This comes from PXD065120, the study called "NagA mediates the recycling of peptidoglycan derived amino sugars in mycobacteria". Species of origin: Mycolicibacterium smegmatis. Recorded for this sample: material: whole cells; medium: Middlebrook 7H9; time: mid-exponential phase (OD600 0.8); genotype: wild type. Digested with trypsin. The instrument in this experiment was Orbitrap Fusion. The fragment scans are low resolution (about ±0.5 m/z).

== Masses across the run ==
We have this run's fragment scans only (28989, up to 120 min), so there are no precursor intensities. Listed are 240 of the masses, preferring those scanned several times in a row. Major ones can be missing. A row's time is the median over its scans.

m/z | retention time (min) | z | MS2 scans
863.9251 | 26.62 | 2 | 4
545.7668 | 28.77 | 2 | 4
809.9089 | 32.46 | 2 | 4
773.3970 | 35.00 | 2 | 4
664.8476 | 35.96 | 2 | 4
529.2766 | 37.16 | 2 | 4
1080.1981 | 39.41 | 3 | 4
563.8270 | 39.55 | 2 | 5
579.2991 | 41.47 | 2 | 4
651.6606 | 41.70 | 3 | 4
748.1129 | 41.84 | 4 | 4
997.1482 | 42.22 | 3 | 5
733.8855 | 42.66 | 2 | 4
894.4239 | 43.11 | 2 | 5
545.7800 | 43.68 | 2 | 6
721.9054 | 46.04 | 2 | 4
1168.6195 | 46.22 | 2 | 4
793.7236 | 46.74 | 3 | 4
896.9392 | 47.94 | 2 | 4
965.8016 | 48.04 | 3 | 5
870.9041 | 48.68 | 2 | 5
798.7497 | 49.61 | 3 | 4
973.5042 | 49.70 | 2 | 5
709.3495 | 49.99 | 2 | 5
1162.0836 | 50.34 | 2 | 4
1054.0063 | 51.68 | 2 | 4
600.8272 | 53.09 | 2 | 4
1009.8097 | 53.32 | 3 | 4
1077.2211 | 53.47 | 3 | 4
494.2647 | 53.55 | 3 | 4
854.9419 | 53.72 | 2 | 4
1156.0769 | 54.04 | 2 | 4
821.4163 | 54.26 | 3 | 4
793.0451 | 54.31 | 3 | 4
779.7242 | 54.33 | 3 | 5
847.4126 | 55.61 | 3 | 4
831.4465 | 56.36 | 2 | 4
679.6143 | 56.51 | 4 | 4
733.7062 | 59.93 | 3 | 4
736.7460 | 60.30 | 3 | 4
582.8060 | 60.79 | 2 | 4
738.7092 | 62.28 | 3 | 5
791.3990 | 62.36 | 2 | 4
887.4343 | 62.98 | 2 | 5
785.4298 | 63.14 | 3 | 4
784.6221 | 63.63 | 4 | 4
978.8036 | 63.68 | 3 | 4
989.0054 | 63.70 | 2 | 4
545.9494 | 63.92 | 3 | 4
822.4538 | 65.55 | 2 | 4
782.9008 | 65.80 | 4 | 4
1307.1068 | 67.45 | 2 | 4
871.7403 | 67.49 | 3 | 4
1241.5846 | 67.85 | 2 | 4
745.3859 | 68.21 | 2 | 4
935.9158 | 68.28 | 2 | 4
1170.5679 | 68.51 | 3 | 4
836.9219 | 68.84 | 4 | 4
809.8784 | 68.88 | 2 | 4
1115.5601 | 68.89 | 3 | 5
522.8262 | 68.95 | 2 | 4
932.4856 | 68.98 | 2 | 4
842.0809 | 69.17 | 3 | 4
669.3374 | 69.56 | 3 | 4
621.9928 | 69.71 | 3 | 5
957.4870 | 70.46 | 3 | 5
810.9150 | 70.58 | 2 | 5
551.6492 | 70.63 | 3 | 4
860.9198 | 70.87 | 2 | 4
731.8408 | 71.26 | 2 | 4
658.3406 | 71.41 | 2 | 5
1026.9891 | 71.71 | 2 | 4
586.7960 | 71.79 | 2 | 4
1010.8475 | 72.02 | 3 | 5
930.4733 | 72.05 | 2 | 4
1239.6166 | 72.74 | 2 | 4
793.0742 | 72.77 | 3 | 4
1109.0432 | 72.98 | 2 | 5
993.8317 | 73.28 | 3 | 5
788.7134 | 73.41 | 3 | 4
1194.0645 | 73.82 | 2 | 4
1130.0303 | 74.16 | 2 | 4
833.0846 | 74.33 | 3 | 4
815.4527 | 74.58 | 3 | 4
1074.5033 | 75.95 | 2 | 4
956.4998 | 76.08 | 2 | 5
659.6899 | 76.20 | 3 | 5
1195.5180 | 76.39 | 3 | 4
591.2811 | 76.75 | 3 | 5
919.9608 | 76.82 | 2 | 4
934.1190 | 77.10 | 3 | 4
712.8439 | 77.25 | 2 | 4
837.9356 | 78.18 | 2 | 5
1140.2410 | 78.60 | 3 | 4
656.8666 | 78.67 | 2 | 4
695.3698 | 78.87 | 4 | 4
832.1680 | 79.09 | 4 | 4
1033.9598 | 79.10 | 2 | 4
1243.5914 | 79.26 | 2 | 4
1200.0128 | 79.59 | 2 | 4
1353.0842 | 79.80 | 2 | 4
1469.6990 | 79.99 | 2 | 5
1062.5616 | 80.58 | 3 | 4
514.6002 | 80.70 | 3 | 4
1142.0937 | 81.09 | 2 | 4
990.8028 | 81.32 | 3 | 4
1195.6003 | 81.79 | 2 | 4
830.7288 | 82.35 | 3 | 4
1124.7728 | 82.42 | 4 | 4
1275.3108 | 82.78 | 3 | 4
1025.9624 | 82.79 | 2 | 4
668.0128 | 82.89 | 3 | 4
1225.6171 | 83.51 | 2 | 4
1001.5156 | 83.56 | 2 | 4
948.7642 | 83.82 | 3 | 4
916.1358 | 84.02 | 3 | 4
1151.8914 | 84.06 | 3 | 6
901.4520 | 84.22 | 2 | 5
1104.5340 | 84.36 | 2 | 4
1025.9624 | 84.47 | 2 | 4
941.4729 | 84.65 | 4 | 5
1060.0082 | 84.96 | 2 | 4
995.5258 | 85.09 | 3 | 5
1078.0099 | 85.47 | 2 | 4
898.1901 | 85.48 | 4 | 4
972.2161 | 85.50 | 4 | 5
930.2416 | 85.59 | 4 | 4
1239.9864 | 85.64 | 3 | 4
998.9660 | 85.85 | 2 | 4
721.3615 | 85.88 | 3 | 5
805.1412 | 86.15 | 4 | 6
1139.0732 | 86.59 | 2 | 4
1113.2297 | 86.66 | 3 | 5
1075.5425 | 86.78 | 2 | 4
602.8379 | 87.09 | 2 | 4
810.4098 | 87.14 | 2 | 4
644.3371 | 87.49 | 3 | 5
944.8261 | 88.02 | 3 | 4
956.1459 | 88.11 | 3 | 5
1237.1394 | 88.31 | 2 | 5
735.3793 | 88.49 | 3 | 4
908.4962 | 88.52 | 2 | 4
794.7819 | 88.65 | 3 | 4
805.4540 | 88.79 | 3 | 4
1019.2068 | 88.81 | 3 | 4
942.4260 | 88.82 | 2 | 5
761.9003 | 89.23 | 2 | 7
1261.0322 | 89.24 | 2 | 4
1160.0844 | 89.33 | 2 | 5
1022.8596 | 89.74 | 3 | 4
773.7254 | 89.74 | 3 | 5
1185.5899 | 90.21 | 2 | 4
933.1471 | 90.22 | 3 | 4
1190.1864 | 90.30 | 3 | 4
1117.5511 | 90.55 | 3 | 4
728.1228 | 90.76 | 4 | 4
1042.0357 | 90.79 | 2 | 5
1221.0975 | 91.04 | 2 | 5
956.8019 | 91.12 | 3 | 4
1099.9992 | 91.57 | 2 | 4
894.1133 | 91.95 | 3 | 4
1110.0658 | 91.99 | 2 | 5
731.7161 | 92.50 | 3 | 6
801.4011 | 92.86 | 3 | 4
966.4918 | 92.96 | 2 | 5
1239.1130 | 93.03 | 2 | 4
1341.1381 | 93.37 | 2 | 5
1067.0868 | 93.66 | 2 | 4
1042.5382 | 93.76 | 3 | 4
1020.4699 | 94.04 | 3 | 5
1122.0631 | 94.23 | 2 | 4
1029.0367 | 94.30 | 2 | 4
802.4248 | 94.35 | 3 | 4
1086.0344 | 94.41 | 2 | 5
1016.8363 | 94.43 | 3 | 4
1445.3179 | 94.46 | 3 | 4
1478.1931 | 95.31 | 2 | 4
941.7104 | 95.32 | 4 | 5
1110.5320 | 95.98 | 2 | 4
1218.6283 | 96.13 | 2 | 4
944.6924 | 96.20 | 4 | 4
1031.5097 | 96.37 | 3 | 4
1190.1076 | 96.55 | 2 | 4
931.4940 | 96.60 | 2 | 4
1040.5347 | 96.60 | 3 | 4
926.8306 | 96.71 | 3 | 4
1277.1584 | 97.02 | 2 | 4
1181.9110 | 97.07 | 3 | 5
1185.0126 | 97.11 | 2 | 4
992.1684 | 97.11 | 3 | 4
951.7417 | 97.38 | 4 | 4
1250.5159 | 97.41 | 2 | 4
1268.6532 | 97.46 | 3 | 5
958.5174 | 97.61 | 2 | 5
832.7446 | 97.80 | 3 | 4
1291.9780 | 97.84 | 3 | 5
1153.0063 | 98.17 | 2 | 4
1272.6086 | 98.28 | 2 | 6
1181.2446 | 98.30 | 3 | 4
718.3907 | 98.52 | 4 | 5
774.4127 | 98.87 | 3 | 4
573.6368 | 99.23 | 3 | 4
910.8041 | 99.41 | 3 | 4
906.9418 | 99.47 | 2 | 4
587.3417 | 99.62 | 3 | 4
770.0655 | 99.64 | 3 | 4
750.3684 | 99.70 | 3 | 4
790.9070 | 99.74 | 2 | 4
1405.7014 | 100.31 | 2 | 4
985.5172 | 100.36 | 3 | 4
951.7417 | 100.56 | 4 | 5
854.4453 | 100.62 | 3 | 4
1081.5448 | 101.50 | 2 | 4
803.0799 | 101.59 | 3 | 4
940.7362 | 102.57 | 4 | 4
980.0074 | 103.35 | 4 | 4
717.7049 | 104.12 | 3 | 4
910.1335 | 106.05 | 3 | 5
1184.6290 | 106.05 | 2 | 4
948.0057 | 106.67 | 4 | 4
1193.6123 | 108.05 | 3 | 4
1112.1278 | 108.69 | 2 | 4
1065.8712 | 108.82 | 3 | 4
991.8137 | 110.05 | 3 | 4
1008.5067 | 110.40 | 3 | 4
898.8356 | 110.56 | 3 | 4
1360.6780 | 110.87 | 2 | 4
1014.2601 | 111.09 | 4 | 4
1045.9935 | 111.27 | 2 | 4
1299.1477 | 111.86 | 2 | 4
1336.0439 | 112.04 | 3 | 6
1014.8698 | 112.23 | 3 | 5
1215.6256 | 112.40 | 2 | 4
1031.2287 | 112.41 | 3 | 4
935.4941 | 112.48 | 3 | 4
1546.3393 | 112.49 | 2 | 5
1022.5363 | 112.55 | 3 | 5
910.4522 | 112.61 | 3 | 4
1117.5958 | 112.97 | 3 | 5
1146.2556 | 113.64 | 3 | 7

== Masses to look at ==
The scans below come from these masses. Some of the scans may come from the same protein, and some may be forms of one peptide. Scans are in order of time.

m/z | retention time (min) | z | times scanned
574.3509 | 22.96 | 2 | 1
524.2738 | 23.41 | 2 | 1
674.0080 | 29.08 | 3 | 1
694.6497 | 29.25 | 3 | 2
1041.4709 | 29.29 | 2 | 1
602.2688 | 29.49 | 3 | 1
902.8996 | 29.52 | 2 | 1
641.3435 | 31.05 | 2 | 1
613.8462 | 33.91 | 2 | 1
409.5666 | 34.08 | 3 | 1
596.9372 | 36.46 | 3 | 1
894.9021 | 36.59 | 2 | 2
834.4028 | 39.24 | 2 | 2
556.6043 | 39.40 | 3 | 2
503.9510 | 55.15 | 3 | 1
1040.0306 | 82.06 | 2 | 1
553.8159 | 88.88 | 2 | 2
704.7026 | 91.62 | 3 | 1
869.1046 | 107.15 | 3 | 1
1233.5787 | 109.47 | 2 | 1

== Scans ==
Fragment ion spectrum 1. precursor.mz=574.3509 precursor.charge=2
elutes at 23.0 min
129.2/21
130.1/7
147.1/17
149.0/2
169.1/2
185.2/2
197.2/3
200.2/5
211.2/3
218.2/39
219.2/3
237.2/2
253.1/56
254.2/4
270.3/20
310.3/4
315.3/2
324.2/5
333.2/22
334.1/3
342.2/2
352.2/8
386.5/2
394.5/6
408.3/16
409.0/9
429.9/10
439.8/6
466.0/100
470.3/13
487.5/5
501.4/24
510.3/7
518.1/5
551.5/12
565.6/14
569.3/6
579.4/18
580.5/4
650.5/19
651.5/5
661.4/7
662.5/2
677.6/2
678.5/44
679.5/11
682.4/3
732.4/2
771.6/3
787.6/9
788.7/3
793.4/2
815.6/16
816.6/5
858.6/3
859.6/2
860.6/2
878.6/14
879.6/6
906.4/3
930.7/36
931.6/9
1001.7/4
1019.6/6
Ions assigned: 147.1 = y(1)+ +K, 218.2 = y(2)+ +A, 333.2 = y(3)+ +D, 470.3 = y(4)+ +H, 569.3 = y(5)+ +V, 682.4 = y(6)+ +I, 878.6 = y(8)+ +PV, 439.8 = y(8)++, 270.3 = b(2)+ +LR, 579.4 = b(5)+ +PVI, 678.5 = b(6)+ +V, 815.6 = b(7)+ +H, 408.3 = b(7)++, 930.7 = b(8)+ +D, 466.0 = b(8)++, 1001.7 = b(9)+ +A, 501.4 = b(9)++, 129.2 = y(1)-H2O+, 200.2 = y(2)-H2O+, 860.6 = y(8)-H2O+, 253.1 = b(2)-NH3+, 551.5 = a(5)+, 650.5 = a(6)+, 787.6 = a(7)+, 565.6 = p-H2O++, 580.5 = b(5)+ isotope, 679.5 = b(6)+ isotope, 816.6 = b(7)+ isotope, 879.6 = y(8)+ isotope, 931.6 = b(8)+ isotope
Suggested sequence: LRPVIVHDAK (high)
Source protein: mannose-6-phosphate isomerase (manA, I7G517)

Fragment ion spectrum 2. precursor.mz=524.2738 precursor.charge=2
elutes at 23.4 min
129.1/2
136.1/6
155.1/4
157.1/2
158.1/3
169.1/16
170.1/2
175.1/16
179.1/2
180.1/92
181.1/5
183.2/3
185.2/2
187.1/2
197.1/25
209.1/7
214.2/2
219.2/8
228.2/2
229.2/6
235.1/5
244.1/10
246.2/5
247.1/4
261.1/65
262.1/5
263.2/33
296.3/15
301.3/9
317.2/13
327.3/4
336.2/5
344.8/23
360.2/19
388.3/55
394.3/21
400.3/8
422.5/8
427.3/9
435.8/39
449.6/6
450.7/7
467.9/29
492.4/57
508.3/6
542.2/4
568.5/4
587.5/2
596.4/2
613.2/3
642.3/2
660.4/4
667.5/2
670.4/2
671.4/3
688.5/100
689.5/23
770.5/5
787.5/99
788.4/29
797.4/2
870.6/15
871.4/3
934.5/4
Ions assigned: 175.1 = y(1)+ +R, 246.2 = y(2)+ +A, 317.2 = y(3)+ +A, 388.3 = y(4)+ +A, 263.2 = y(5)++ +H, 688.5 = y(6)+ +Y, 344.8 = y(6)++, 787.5 = y(7)+ +V, 394.3 = y(7)++, 934.5 = y(8)+ +M[Oxidation], 467.9 = y(8)++, 261.1 = b(2)+ +LM[Oxidation], 360.2 = b(3)+ +V, 660.4 = b(5)+ +YH, 157.1 = y(1)-H2O+, 158.1 = y(1)-NH3+, 228.2 = y(2)-H2O+, 229.2 = y(2)-NH3+, 508.3 = y(5)-NH3+, 670.4 = y(6)-H2O+, 671.4 = y(6)-NH3+, 244.1 = b(2)-NH3+, 642.3 = b(5)-H2O+, 136.1 = immonium Y, 689.5 = y(6)+ isotope, 788.4 = y(7)+ isotope
Suggested sequence: LM[Oxidation]VYHAAAR (high)
Source protein: Probable acyl-CoA dehydrogenase fadE25 (MSMEG_1821, A0QTF4)

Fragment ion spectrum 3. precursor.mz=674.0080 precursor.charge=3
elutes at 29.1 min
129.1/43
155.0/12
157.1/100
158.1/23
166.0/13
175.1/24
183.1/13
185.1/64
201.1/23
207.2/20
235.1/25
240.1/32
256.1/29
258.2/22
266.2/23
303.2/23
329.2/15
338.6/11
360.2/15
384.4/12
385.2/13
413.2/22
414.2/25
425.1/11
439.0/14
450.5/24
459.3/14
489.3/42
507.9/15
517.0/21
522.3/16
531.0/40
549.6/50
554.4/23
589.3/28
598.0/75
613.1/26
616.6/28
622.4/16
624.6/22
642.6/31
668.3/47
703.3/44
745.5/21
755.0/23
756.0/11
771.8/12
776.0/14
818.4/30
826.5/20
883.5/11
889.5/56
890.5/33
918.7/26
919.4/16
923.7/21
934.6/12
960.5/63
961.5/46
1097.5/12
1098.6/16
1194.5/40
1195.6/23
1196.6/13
Ions assigned: 175.1 = y(1)+ +R, 360.2 = y(3)+ +NA, 489.3 = y(4)+ +E, 703.3 = y(6)+ +VD, 818.4 = y(7)+ +D, 889.5 = y(8)+ +A, 960.5 = y(9)+ +A, 1097.5 = y(10)+ +H, 549.6 = y(10)++, 1194.5 = y(11)+ +P, 598.0 = y(11)++, 918.7 = y(17)++, 185.1 = b(2)+ +AL, 256.1 = b(3)+ +A, 385.2 = b(4)+ +E, 826.5 = b(8)+, 531.0 = b(10)++ +PH, 923.7 = b(18)++, 745.5 = y(14)-H2O++, 157.1 = a(2)+ or y(1)-H2O+, 668.3 = p-H2O+++, 890.5 = y(8)+ isotope, 961.5 = y(9)+ isotope, 1195.6 = y(11)+ isotope
Suggested sequence: ALAEKEIAPHAADVDENAR (high)
Source protein: Probable acyl-CoA dehydrogenase fadE25 (MSMEG_1821, A0QTF4)

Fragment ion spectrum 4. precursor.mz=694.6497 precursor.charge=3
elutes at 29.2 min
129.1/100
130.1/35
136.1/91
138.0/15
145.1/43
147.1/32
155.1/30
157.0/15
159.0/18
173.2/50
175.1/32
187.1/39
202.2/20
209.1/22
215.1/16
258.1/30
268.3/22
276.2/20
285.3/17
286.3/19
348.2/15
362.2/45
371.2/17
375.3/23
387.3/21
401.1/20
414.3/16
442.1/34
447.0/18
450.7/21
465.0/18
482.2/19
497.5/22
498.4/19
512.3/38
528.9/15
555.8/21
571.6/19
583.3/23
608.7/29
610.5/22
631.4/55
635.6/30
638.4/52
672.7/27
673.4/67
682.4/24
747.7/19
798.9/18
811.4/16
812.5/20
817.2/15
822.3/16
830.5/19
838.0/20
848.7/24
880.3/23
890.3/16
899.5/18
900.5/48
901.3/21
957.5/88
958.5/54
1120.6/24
Ions assigned: 147.1 = y(1)+ +K, 276.2 = y(2)+ +E, 375.3 = y(3)+ +V, 512.3 = y(4)+ +H, 900.5 = y(7)+ +PYQ, 957.5 = y(8)+ +G, 1120.6 = y(9)+ +Y, 173.2 = b(2)+ +AT, 286.3 = b(3)+ +I, 129.1 = y(1)-H2O+, 155.1 = b(2)-H2O+, 268.3 = b(3)-H2O+, 830.5 = b(8)-H2O+, 145.1 = a(2)+, 258.1 = a(3)+, 136.1 = immonium Y, 901.3 = y(7)+ isotope, 958.5 = y(8)+ isotope
Suggested sequence: ATISNC[Carbamidomethyl]SNNYGPYQHVEK (high)
Source protein: dTDP-glucose 4,6-dehydratase (rmlB, A0QSK6)

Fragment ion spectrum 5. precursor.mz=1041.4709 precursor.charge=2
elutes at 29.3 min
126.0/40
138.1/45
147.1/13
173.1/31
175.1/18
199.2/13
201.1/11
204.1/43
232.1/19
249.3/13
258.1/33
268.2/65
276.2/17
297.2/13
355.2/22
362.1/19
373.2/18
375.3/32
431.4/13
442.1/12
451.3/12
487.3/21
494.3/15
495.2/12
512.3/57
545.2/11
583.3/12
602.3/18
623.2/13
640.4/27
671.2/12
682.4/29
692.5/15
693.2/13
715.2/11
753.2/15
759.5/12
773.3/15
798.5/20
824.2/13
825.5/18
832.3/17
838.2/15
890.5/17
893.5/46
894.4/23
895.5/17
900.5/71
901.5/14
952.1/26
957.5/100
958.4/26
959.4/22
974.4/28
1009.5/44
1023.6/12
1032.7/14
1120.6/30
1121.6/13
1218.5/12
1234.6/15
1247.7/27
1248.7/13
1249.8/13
The same neutral mass as scan 4, in a different charge state and at about the same time. Recurring here: that scan's b(2)+, y(1)+, y(2)+, y(3)+, y(4)+, y(7)+, y(8)+ and y(9)+.
Ions assigned: 147.1 = y(1)+ +K, 276.2 = y(2)+ +E, 375.3 = y(3)+ +V, 512.3 = y(4)+ +H, 640.4 = y(5)+ +Q, 900.5 = y(7)+ +PY, 957.5 = y(8)+ +G, 1120.6 = y(9)+ +Y, 1234.6 = y(10)+ +N, 798.5 = y(13)++ +C[Carbamidomethyl]SN, 173.1 = b(2)+ +AT, 373.2 = b(4)+ +IS, 487.3 = b(5)+ +N, 494.3 = y(4)-H2O+, 268.2 = b(3)-H2O+, 355.2 = b(4)-H2O+, 258.1 = a(3)+, 1032.7 = p-H2O++, 901.5 = y(7)+ isotope, 958.4 = y(8)+ isotope, 1121.6 = y(9)+ isotope
Suggested sequence: ATISNC[Carbamidomethyl]SNNYGPYQHVEK (high)
Source protein: dTDP-glucose 4,6-dehydratase (rmlB, A0QSK6)

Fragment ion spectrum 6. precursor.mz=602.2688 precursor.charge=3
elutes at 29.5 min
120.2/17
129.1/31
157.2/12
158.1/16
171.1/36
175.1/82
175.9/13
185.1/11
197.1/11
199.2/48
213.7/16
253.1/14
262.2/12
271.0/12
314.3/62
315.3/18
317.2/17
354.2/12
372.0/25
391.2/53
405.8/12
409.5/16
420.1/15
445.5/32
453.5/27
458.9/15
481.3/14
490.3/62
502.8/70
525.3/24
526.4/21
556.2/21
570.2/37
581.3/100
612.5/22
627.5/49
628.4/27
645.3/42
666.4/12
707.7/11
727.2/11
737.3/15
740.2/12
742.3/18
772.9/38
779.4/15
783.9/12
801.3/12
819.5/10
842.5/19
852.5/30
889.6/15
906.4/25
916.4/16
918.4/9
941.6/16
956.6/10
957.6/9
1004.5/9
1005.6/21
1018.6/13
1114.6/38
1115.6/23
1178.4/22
Ions assigned: 175.1 = y(1)+ +R, 391.2 = y(3)+ +TD, 490.3 = y(4)+ +V, 627.5 = y(5)+ +H, 314.3 = y(5)++, 742.3 = y(6)+ +D, 372.0 = y(6)++, 889.6 = y(7)+ +F, 445.5 = y(7)++, 1004.5 = y(8)+ +D, 502.8 = y(8)++, 666.4 = y(11)++ +DPD, 772.9 = y(13)++ +GR, 801.3 = b(7)+, 916.4 = b(8)+ +D, 458.9 = b(8)++, 1178.4 = b(10)+ +FD, 707.7 = b(12)++ +HV, 158.1 = y(1)-NH3+, 120.2 = immonium F, 628.4 = y(5)+ isotope
Suggested sequence: LM[Oxidation]GRDPDDFDHVTDR (high)
Source protein: dTDP-glucose 4,6-dehydratase (rmlB, A0QSK6)

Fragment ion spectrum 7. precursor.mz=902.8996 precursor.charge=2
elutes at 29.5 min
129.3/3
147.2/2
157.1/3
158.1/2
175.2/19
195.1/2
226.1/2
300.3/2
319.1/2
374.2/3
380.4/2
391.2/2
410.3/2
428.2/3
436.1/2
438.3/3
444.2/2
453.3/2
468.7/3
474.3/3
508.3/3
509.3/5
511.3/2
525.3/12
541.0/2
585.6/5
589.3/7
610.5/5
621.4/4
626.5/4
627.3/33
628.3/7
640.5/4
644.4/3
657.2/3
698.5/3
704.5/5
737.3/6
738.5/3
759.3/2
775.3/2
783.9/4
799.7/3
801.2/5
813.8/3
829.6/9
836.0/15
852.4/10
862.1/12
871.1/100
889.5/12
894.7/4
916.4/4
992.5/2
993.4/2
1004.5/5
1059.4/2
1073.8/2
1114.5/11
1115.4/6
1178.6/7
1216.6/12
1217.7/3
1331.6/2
Same neutral mass as scan 6, in a different charge state and at about the same time. The peaks in common include that scan's b(8)+, b(10)+, y(1)+, y(3)+, y(5)+, y(7)+ and y(8)+.
Ions assigned: 175.2 = y(1)+ +R, 391.2 = y(3)+ +TD, 627.3 = y(5)+ +HV, 889.5 = y(7)+ +FD, 1004.5 = y(8)+ +D, 1216.6 = y(10)+ +PD, 1331.6 = y(11)+ +D, 474.3 = b(4)+, 589.3 = b(5)+ +D, 916.4 = b(8)+ +PDD, 1178.6 = b(10)+ +FD, 157.1 = y(1)-H2O+, 374.2 = y(3)-NH3+, 300.3 = b(3)-H2O+, 628.3 = y(5)+ isotope, 1217.7 = y(10)+ isotope
Suggested sequence: LM[Oxidation]GRDPDDFDHVTDR (high)
Source protein: dTDP-glucose 4,6-dehydratase (rmlB, A0QSK6)

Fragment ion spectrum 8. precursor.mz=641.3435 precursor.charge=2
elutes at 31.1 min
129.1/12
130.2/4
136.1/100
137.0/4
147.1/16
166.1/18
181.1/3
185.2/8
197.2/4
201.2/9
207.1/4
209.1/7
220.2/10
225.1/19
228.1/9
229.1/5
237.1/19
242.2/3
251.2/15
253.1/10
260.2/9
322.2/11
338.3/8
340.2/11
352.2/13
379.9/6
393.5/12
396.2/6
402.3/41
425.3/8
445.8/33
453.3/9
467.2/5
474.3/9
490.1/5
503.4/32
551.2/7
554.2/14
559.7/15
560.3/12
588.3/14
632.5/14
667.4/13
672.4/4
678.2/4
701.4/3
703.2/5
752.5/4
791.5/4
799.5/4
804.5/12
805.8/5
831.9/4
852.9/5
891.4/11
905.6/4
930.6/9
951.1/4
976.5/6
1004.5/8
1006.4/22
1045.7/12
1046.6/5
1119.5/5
Ions assigned: 147.1 = y(1)+ +K, 260.2 = y(2)+ +L, 930.6 = y(9)+, 1045.7 = y(10)+ +D, 237.1 = b(2)+ +VH, 352.2 = b(3)+ +D, 129.1 = y(1)-H2O+, 242.2 = y(2)-H2O+, 1004.5 = b(10)-H2O+, 209.1 = a(2)+, 551.2 = a(5)+, 1046.6 = y(10)+ isotope
Suggested sequence: VHDVQASVDALK (high)
Source protein: Dihydropteroate synthase (folP1, I7GA22)

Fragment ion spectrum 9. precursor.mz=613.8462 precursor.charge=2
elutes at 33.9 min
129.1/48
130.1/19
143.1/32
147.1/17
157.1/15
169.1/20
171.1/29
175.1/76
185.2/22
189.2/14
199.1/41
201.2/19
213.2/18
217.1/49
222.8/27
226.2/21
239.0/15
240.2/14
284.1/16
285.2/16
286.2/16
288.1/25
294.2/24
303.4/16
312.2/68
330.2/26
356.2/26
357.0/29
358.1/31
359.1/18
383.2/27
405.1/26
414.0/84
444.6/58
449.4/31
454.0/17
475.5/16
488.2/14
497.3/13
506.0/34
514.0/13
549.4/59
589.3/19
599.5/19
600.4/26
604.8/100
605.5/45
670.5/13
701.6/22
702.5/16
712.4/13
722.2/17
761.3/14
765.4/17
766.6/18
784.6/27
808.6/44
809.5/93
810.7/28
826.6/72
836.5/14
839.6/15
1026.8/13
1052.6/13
Ions assigned: 175.1 = y(1)+ +R, 288.1 = y(2)+ +I, 444.6 = y(3)+ +R, 826.6 = y(7)+, 414.0 = y(7)++, 449.4 = y(8)++ +A, 506.0 = y(9)++ +L, 549.4 = y(10)++ +S, 217.1 = b(2)+ +ES, 330.2 = b(3)+ +L, 1052.6 = b(10)+, 157.1 = y(1)-H2O+, 712.4 = y(6)-NH3+, 199.1 = b(2)-H2O+, 312.2 = b(3)-H2O+, 383.2 = b(4)-H2O+, 765.4 = b(8)-H2O+, 189.2 = a(2)+, 604.8 = p-H2O++
Suggested sequence: ESLAPVADRIR (high)
Source protein: dTDP-glucose 4,6-dehydratase (rmlB, A0QSK6)

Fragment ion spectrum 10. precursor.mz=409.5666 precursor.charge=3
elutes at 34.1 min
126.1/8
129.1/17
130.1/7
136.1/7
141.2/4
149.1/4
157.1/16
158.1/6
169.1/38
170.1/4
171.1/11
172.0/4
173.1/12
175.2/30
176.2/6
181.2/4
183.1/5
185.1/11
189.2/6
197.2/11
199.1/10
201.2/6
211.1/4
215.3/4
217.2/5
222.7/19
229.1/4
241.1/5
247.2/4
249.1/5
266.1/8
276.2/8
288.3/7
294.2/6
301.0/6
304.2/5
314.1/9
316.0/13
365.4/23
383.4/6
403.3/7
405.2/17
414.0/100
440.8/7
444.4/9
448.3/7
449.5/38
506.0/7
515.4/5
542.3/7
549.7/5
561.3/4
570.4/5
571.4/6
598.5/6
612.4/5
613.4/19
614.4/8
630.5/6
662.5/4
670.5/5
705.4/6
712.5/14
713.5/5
The same neutral mass as scan 9, at another charge and at about the same time. Shared peaks include scan 9's b(2)+, y(1)+, y(2)+, y(3)+, y(7)++ and y(8)++.
Ions assigned: 175.2 = y(1)+ +R, 288.3 = y(2)+ +I, 444.4 = y(3)+ +R, 222.7 = y(3)++, 630.5 = y(5)+ +AD, 316.0 = y(5)++, 365.4 = y(6)++ +V, 414.0 = y(7)++ +P, 449.5 = y(8)++ +A, 217.2 = b(2)+ +ES, 157.1 = y(1)-H2O+, 613.4 = y(5)-NH3+, 712.5 = y(6)-NH3+, 199.1 = b(2)-H2O+, 614.4 = y(5)-NH3+ isotope, 713.5 = y(6)-NH3+ isotope
Suggested sequence: ESLAPVADRIR (high)
Source protein: dTDP-glucose 4,6-dehydratase (rmlB, A0QSK6)

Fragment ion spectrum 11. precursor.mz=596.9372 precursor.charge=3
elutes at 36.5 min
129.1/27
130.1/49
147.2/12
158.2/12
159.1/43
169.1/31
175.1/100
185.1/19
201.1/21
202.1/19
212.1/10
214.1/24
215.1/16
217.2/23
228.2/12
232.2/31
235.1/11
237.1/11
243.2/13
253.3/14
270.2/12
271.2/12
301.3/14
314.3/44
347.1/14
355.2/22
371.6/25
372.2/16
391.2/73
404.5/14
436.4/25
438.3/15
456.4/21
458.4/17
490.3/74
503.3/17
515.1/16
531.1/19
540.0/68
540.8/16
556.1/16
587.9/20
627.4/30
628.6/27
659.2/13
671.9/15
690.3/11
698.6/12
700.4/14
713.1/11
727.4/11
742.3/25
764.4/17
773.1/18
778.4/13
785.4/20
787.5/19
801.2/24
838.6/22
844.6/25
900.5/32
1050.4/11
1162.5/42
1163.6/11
Against scan 6, the neutral mass is about 15.99 Da lighter. Shared peaks include that scan's y(1)+, y(3)+, y(4)+, y(5)+, y(5)++, y(6)+ and y(13)++. Shifted by that mass: scan 6's b(7)+ to 785.4, b(8)+ to 900.5, b(10)+ to 1162.5.
Ions assigned: 175.1 = y(1)+ +R, 391.2 = y(3)+ +TD, 490.3 = y(4)+ +V, 627.4 = y(5)+ +H, 314.3 = y(5)++, 742.3 = y(6)+ +D, 773.1 = y(13)++, 838.6 = y(14)++ +M, 458.4 = b(4)+, 785.4 = b(7)+ +DPD, 900.5 = b(8)+ +D, 1162.5 = b(10)+ +FD, 158.2 = y(1)-NH3+, 436.4 = y(7)-H2O++, 217.2 = a(2)+, 1163.6 = b(10)+ isotope
Suggested sequence: LMGRDPDDFDHVTDR (high)
Source protein: dTDP-glucose 4,6-dehydratase (rmlB, A0QSK6)

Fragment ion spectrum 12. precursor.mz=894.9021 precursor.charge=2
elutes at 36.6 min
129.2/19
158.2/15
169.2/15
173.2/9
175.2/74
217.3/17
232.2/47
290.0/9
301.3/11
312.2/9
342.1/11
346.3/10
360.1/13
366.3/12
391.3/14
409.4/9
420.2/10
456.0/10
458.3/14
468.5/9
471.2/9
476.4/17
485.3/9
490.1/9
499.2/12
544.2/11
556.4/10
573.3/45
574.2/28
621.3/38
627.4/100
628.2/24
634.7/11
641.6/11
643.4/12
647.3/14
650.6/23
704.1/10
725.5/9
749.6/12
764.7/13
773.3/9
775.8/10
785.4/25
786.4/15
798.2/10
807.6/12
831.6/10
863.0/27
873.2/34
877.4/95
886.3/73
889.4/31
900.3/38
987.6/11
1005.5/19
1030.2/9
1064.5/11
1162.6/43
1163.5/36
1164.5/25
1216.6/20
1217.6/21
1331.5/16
The same neutral mass as scan 11, at another charge and at about the same time. Shared peaks include that scan's b(4)+, b(7)+, b(8)+, b(10)+, y(1)+, y(3)+ and y(5)+.
Ions assigned: 175.2 = y(1)+ +R, 290.0 = y(2)+ +D, 391.3 = y(3)+ +T, 627.4 = y(5)+ +HV, 889.4 = y(7)+ +FD, 1216.6 = y(10)+ +PDD, 1331.5 = y(11)+ +D, 458.3 = b(4)+, 573.3 = b(5)+ +D, 785.4 = b(7)+ +PD, 900.3 = b(8)+ +D, 1162.6 = b(10)+ +FD, 158.2 = y(1)-NH3+, 217.3 = a(2)+, 886.3 = p-H2O++, 786.4 = b(7)+ isotope, 1163.5 = b(10)+ isotope
Suggested sequence: LMGRDPDDFDHVTDR (high)
Source protein: dTDP-glucose 4,6-dehydratase (rmlB, A0QSK6)

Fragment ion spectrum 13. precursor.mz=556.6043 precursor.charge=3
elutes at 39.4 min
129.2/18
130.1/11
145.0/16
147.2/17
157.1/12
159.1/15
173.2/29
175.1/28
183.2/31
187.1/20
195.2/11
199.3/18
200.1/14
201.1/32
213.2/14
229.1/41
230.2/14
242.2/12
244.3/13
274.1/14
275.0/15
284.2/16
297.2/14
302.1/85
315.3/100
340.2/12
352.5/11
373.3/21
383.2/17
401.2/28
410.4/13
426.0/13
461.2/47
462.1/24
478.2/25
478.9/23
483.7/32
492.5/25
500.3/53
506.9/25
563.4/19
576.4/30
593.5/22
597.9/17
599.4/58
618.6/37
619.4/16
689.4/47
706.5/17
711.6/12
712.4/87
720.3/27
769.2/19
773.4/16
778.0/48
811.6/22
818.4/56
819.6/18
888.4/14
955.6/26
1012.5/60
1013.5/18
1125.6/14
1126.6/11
Ions assigned: 175.1 = y(1)+ +R, 461.2 = y(4)+ +AQS, 576.4 = y(5)+ +D, 689.4 = y(6)+ +I, 818.4 = y(7)+ +E, 955.6 = y(8)+ +H, 478.2 = y(8)++, 1012.5 = y(9)+ +G, 506.9 = y(9)++, 1125.6 = y(10)+ +L, 563.4 = y(10)++, 720.3 = y(13)++ +GEQ, 778.0 = y(14)++ +D, 229.1 = b(2)+ +LD, 426.0 = b(8)++, 157.1 = y(1)-H2O+, 373.3 = y(3)-NH3+, 201.1 = a(2)+, 819.6 = y(7)+ isotope, 1013.5 = y(9)+ isotope, 1126.6 = y(10)+ isotope
Suggested sequence: LDGEQLGHEIDAQSR (high)
Source protein: mannose-6-phosphate isomerase (manA, I7G517)

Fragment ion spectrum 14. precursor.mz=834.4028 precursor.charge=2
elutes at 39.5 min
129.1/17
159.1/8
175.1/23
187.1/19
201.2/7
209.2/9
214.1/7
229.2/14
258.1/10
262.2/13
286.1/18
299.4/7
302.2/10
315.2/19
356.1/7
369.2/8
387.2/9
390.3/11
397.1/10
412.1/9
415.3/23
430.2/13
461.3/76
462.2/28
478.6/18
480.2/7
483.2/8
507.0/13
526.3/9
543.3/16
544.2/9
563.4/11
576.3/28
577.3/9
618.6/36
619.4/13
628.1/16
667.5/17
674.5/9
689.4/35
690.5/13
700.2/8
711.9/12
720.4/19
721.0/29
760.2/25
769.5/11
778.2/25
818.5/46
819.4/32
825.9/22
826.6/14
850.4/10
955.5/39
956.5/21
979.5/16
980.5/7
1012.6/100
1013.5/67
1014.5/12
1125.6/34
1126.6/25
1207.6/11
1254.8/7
The same neutral mass as scan 13, at another charge and at about the same time. Shared peaks include scan 13's y(8)+, y(8)++, y(9)+, y(9)++, y(10)+, y(10)++, y(13)++ and y(14)++.
Ions assigned: 175.1 = y(1)+ +R, 262.2 = y(2)+ +S, 390.3 = y(3)+ +Q, 461.3 = y(4)+ +A, 576.3 = y(5)+ +D, 689.4 = y(6)+ +I, 818.5 = y(7)+ +E, 955.5 = y(8)+ +H, 478.6 = y(8)++, 1012.6 = y(9)+ +G, 507.0 = y(9)++, 1125.6 = y(10)+ +L, 563.4 = y(10)++, 720.4 = y(13)++ +GEQ, 778.2 = y(14)++ +D, 229.2 = b(2)+ +LD, 286.1 = b(3)+ +G, 415.3 = b(4)+ +E, 543.3 = b(5)+ +Q, 850.4 = b(8)+ +LGH, 979.5 = b(9)+ +E, 1207.6 = b(11)+ +ID, 397.1 = b(4)-H2O+, 526.3 = b(5)-NH3+, 201.2 = a(2)+, 258.1 = a(3)+, 387.2 = a(4)+, 462.2 = y(4)+ isotope, 577.3 = y(5)+ isotope, 690.5 = y(6)+ isotope, 956.5 = y(8)+ isotope, 980.5 = b(9)+ isotope, 1013.5 = y(9)+ isotope, 1126.6 = y(10)+ isotope
Suggested sequence: LDGEQLGHEIDAQSR (high)
Source protein: mannose-6-phosphate isomerase (manA, I7G517)

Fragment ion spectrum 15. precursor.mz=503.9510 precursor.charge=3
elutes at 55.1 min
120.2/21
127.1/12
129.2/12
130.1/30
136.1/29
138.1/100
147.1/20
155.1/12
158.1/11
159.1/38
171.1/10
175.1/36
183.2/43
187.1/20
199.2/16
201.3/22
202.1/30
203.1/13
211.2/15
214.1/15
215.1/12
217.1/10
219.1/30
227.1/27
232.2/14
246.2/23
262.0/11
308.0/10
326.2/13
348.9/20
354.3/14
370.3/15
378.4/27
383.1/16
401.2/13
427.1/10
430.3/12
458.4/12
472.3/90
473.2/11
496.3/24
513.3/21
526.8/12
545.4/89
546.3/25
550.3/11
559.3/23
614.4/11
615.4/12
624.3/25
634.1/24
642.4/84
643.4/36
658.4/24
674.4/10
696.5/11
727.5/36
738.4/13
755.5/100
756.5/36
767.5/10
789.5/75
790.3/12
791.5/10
Ions assigned: 175.1 = y(1)+ +R, 458.4 = y(4)+ +SPV, 545.4 = y(5)+ +S, 658.4 = y(6)+ +I, 401.2 = b(3)+ +EDR, 201.3 = b(3)++, 642.4 = b(5)+ +LQ, 526.8 = b(9)++, 158.1 = y(1)-NH3+, 354.3 = y(3)-NH3+, 227.1 = b(2)-H2O+, 383.1 = b(3)-H2O+, 496.3 = b(4)-H2O+, 614.4 = a(5)+, 378.4 = y(7)++ or b(6)++, 738.4 = y(7)-NH3+ or b(6)-NH3+, 755.5 = y(7)+ or b(6)+, 546.3 = y(5)+ isotope, 643.4 = b(5)+ isotope
Suggested sequence: EDRLQIPISSPVR (high)
Source protein: mannose-6-phosphate isomerase (manA, I7G517)

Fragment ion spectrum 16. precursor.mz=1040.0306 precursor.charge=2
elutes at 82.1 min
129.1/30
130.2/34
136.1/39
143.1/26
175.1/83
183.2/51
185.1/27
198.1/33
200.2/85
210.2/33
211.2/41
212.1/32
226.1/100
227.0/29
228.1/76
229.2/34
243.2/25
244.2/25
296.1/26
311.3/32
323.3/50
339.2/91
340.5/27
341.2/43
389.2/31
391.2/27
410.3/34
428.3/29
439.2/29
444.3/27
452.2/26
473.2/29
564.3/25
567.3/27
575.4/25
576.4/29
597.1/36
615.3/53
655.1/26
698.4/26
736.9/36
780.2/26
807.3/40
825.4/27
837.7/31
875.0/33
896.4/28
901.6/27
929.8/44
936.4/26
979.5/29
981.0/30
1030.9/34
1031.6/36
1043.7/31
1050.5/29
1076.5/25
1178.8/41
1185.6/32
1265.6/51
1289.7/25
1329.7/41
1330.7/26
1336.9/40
Ions assigned: 175.1 = y(1)+ +R, 391.2 = y(3)+ +SE, 575.4 = y(5)+ +AL, 825.4 = y(7)+ +SY, 896.4 = y(8)+ +A, 1185.6 = y(11)+ +AAM[Oxidation], 1329.7 = y(13)+ +SG, 228.1 = b(2)+ +QV, 341.2 = b(3)+ +L, 837.7 = b(8)+, 210.2 = b(2)-H2O+, 211.2 = b(2)-NH3+, 323.3 = b(3)-H2O+, 200.2 = a(2)+, 1030.9 = p-H2O++, 136.1 = immonium Y, 1330.7 = y(13)+ isotope
Suggested sequence: QVLPQLASGAAM[Oxidation]ASYALSER (high)
Source protein: Probable acyl-CoA dehydrogenase fadE25 (MSMEG_1821, A0QTF4)

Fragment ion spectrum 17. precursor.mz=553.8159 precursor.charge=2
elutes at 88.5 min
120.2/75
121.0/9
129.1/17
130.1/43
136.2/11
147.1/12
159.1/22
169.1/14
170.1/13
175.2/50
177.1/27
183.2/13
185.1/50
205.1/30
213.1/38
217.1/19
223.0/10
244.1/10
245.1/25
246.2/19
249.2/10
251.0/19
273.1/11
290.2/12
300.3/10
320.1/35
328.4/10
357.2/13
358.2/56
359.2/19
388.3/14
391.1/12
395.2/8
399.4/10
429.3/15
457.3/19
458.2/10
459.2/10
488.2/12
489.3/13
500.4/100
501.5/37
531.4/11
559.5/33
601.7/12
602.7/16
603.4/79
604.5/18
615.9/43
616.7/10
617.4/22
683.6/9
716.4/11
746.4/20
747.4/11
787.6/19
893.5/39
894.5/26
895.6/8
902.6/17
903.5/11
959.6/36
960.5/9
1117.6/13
Ions assigned: 147.1 = y(1)+ +K, 246.2 = y(2)+ +V, 603.4 = y(5)+ +PFL, 716.4 = y(6)+ +L, 787.6 = y(7)+ +A, 902.6 = y(8)+ +D, 959.6 = y(9)+ +G, 205.1 = b(2)+ +FG, 320.1 = b(3)+ +D, 391.1 = b(4)+ +A, 129.1 = y(1)-H2O+, 489.3 = y(4)-NH3+, 177.1 = a(2)+, 604.5 = y(5)+ isotope, 903.5 = y(8)+ isotope
Suggested sequence: FGDALPFLVK (high)
Source protein: mannose-6-phosphate isomerase (manA, I7G517)

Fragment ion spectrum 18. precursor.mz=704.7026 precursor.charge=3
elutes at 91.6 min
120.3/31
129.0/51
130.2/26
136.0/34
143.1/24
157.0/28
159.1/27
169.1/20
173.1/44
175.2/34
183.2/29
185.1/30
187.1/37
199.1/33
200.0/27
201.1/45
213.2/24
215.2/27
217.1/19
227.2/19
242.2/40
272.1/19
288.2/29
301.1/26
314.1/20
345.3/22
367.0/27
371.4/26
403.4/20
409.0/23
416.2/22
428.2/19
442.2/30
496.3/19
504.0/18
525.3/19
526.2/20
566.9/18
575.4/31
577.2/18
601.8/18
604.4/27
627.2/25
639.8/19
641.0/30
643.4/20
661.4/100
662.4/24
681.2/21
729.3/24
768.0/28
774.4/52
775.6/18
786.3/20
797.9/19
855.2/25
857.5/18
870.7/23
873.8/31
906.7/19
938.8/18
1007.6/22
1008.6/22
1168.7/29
Ions assigned: 175.2 = y(1)+ +R, 345.3 = y(3)+ +VA, 416.2 = y(4)+ +A, 604.4 = y(6)+ +ST, 661.4 = y(7)+ +G, 774.4 = y(8)+ +L, 201.1 = b(2)+ +SL, 442.2 = b(4)+ +LQ, 577.2 = b(11)++, 643.4 = y(7)-H2O+, 183.2 = b(2)-H2O+, 496.3 = b(5)-NH3+, 504.0 = b(10)-H2O++, 173.1 = a(2)+, 662.4 = y(7)+ isotope, 775.6 = y(8)+ isotope
Suggested sequence: SLLQALADDPEGQLGSTAVAR (fairly high)
Source protein: mannose-6-phosphate isomerase (manA, I7G517)

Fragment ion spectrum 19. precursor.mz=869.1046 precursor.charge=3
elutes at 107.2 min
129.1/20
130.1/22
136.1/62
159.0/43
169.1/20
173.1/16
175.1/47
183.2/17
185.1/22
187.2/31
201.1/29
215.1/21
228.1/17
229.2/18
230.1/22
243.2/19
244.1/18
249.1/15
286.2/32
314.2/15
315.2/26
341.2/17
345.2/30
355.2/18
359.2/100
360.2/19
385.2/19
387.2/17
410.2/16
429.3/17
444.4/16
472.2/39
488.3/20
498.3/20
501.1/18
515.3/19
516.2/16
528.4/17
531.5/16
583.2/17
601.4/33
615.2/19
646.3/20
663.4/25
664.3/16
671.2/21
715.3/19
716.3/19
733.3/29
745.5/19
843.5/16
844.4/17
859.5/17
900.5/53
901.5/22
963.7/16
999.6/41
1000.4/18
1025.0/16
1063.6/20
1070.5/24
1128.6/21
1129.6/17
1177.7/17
Ions assigned: 175.1 = y(1)+ +R, 345.2 = y(3)+ +GL, 173.1 = y(3)++, 646.3 = y(6)+ +DAD, 733.3 = y(7)+ +S, 1063.6 = y(10)+ +SDQ, 215.1 = b(2)+ +TL, 286.2 = b(3)+ +A, 385.2 = b(4)+ +V, 601.4 = b(6)+ +TD, 716.3 = y(7)-NH3+, 844.4 = y(8)-NH3+, 187.2 = a(2)+, 715.3 = y(7)-H2O+ or b(13)++, 136.1 = immonium Y
Suggested sequence: TLAVTDLDPYINLLSDQSDADGLR (fairly high) / TVWQVVSDGLDYIEVGQNEIPSR picked at isotope +1 (very low)
More than one sequence is compatible with the scan.
Source protein: mannose-6-phosphate isomerase (manA, I7G517)

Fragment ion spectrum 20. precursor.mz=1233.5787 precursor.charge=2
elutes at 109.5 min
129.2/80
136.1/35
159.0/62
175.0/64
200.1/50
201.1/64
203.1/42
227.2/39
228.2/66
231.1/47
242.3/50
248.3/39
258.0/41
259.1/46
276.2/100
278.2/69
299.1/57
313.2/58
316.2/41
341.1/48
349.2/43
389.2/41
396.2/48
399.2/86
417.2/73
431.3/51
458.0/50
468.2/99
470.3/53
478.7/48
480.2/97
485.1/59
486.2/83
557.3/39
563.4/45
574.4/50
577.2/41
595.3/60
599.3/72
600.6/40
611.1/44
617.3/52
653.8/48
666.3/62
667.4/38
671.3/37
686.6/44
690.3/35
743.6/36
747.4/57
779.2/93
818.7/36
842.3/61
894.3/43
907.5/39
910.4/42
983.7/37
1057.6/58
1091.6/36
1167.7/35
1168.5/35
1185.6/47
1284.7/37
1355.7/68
Ions assigned: 278.2 = y(2)+ +MK, 349.2 = y(3)+ +A, 480.2 = y(4)+ +M, 595.3 = y(5)+ +D, 666.3 = y(6)+ +A, 910.4 = y(8)+ +ML, 1057.6 = y(9)+ +F, 1185.6 = y(10)+ +Q, 1284.7 = y(11)+ +V, 1355.7 = y(12)+ +A, 276.2 = b(2)+ +QF, 259.1 = b(2)-NH3+, 417.2 = b(4)-NH3+, 617.3 = b(6)-NH3+
Suggested sequence: QFGTSISDFQAVQFMLADMAMK (high)
Source protein: Probable acyl-CoA dehydrogenase fadE25 (MSMEG_1821, A0QTF4)

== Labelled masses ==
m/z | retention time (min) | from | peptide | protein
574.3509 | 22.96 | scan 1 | LRPVIVHDAK | manA
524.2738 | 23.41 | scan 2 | LM[Oxidation]VYHAAAR | Probable acyl-CoA dehydrogenase fadE25 (A0QTF4)
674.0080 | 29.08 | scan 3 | ALAEKEIAPHAADVDENAR | Probable acyl-CoA dehydrogenase fadE25 (A0QTF4)
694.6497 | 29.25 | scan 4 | ATISNC[Carbamidomethyl]SNNYGPYQHVEK | rmlB
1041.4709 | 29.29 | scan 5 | ATISNC[Carbamidomethyl]SNNYGPYQHVEK | rmlB
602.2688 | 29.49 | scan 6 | LM[Oxidation]GRDPDDFDHVTDR | rmlB
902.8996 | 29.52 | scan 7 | LM[Oxidation]GRDPDDFDHVTDR | rmlB
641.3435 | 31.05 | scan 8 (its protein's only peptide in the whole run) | VHDVQASVDALK | folP1 (rests on one peptide)
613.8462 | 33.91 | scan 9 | ESLAPVADRIR | rmlB
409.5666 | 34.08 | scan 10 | ESLAPVADRIR | rmlB
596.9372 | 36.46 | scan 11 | LMGRDPDDFDHVTDR | rmlB
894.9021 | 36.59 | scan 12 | LMGRDPDDFDHVTDR | rmlB
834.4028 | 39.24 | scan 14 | LDGEQLGHEIDAQSR | manA
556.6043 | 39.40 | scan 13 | LDGEQLGHEIDAQSR | manA
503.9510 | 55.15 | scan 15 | EDRLQIPISSPVR | manA
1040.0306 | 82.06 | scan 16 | QVLPQLASGAAM[Oxidation]ASYALSER | Probable acyl-CoA dehydrogenase fadE25 (A0QTF4)
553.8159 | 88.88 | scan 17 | FGDALPFLVK | manA
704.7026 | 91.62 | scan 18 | SLLQALADDPEGQLGSTAVAR | manA
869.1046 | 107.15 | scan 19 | TLAVTDLDPYINLLSDQSDADGLR | manA
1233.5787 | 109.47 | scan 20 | QFGTSISDFQAVQFMLADMAMK | Probable acyl-CoA dehydrogenase fadE25 (A0QTF4)

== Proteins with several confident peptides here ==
- Scans 1, 13, 14, 15, 17, 18 and 19: 6 peptides of mannose-6-phosphate isomerase (manA, I7G517). These scans cover residues 56-86, 112-124, 160-183, 310-319 and 337-351 of its 408 residues.
- Scans 2, 3, 16 and 20: 4 peptides of Probable acyl-CoA dehydrogenase fadE25 (MSMEG_1821, A0QTF4). These scans cover residues 28-46, 118-137, 279-300 and 306-314 of its 389 residues.
- Scans 4, 5, 6, 7, 9, 10, 11 and 12: 3 peptides of dTDP-glucose 4,6-dehydratase (rmlB, A0QSK6). These scans cover residues 42-52, 169-186 and 256-270 of its 331 residues.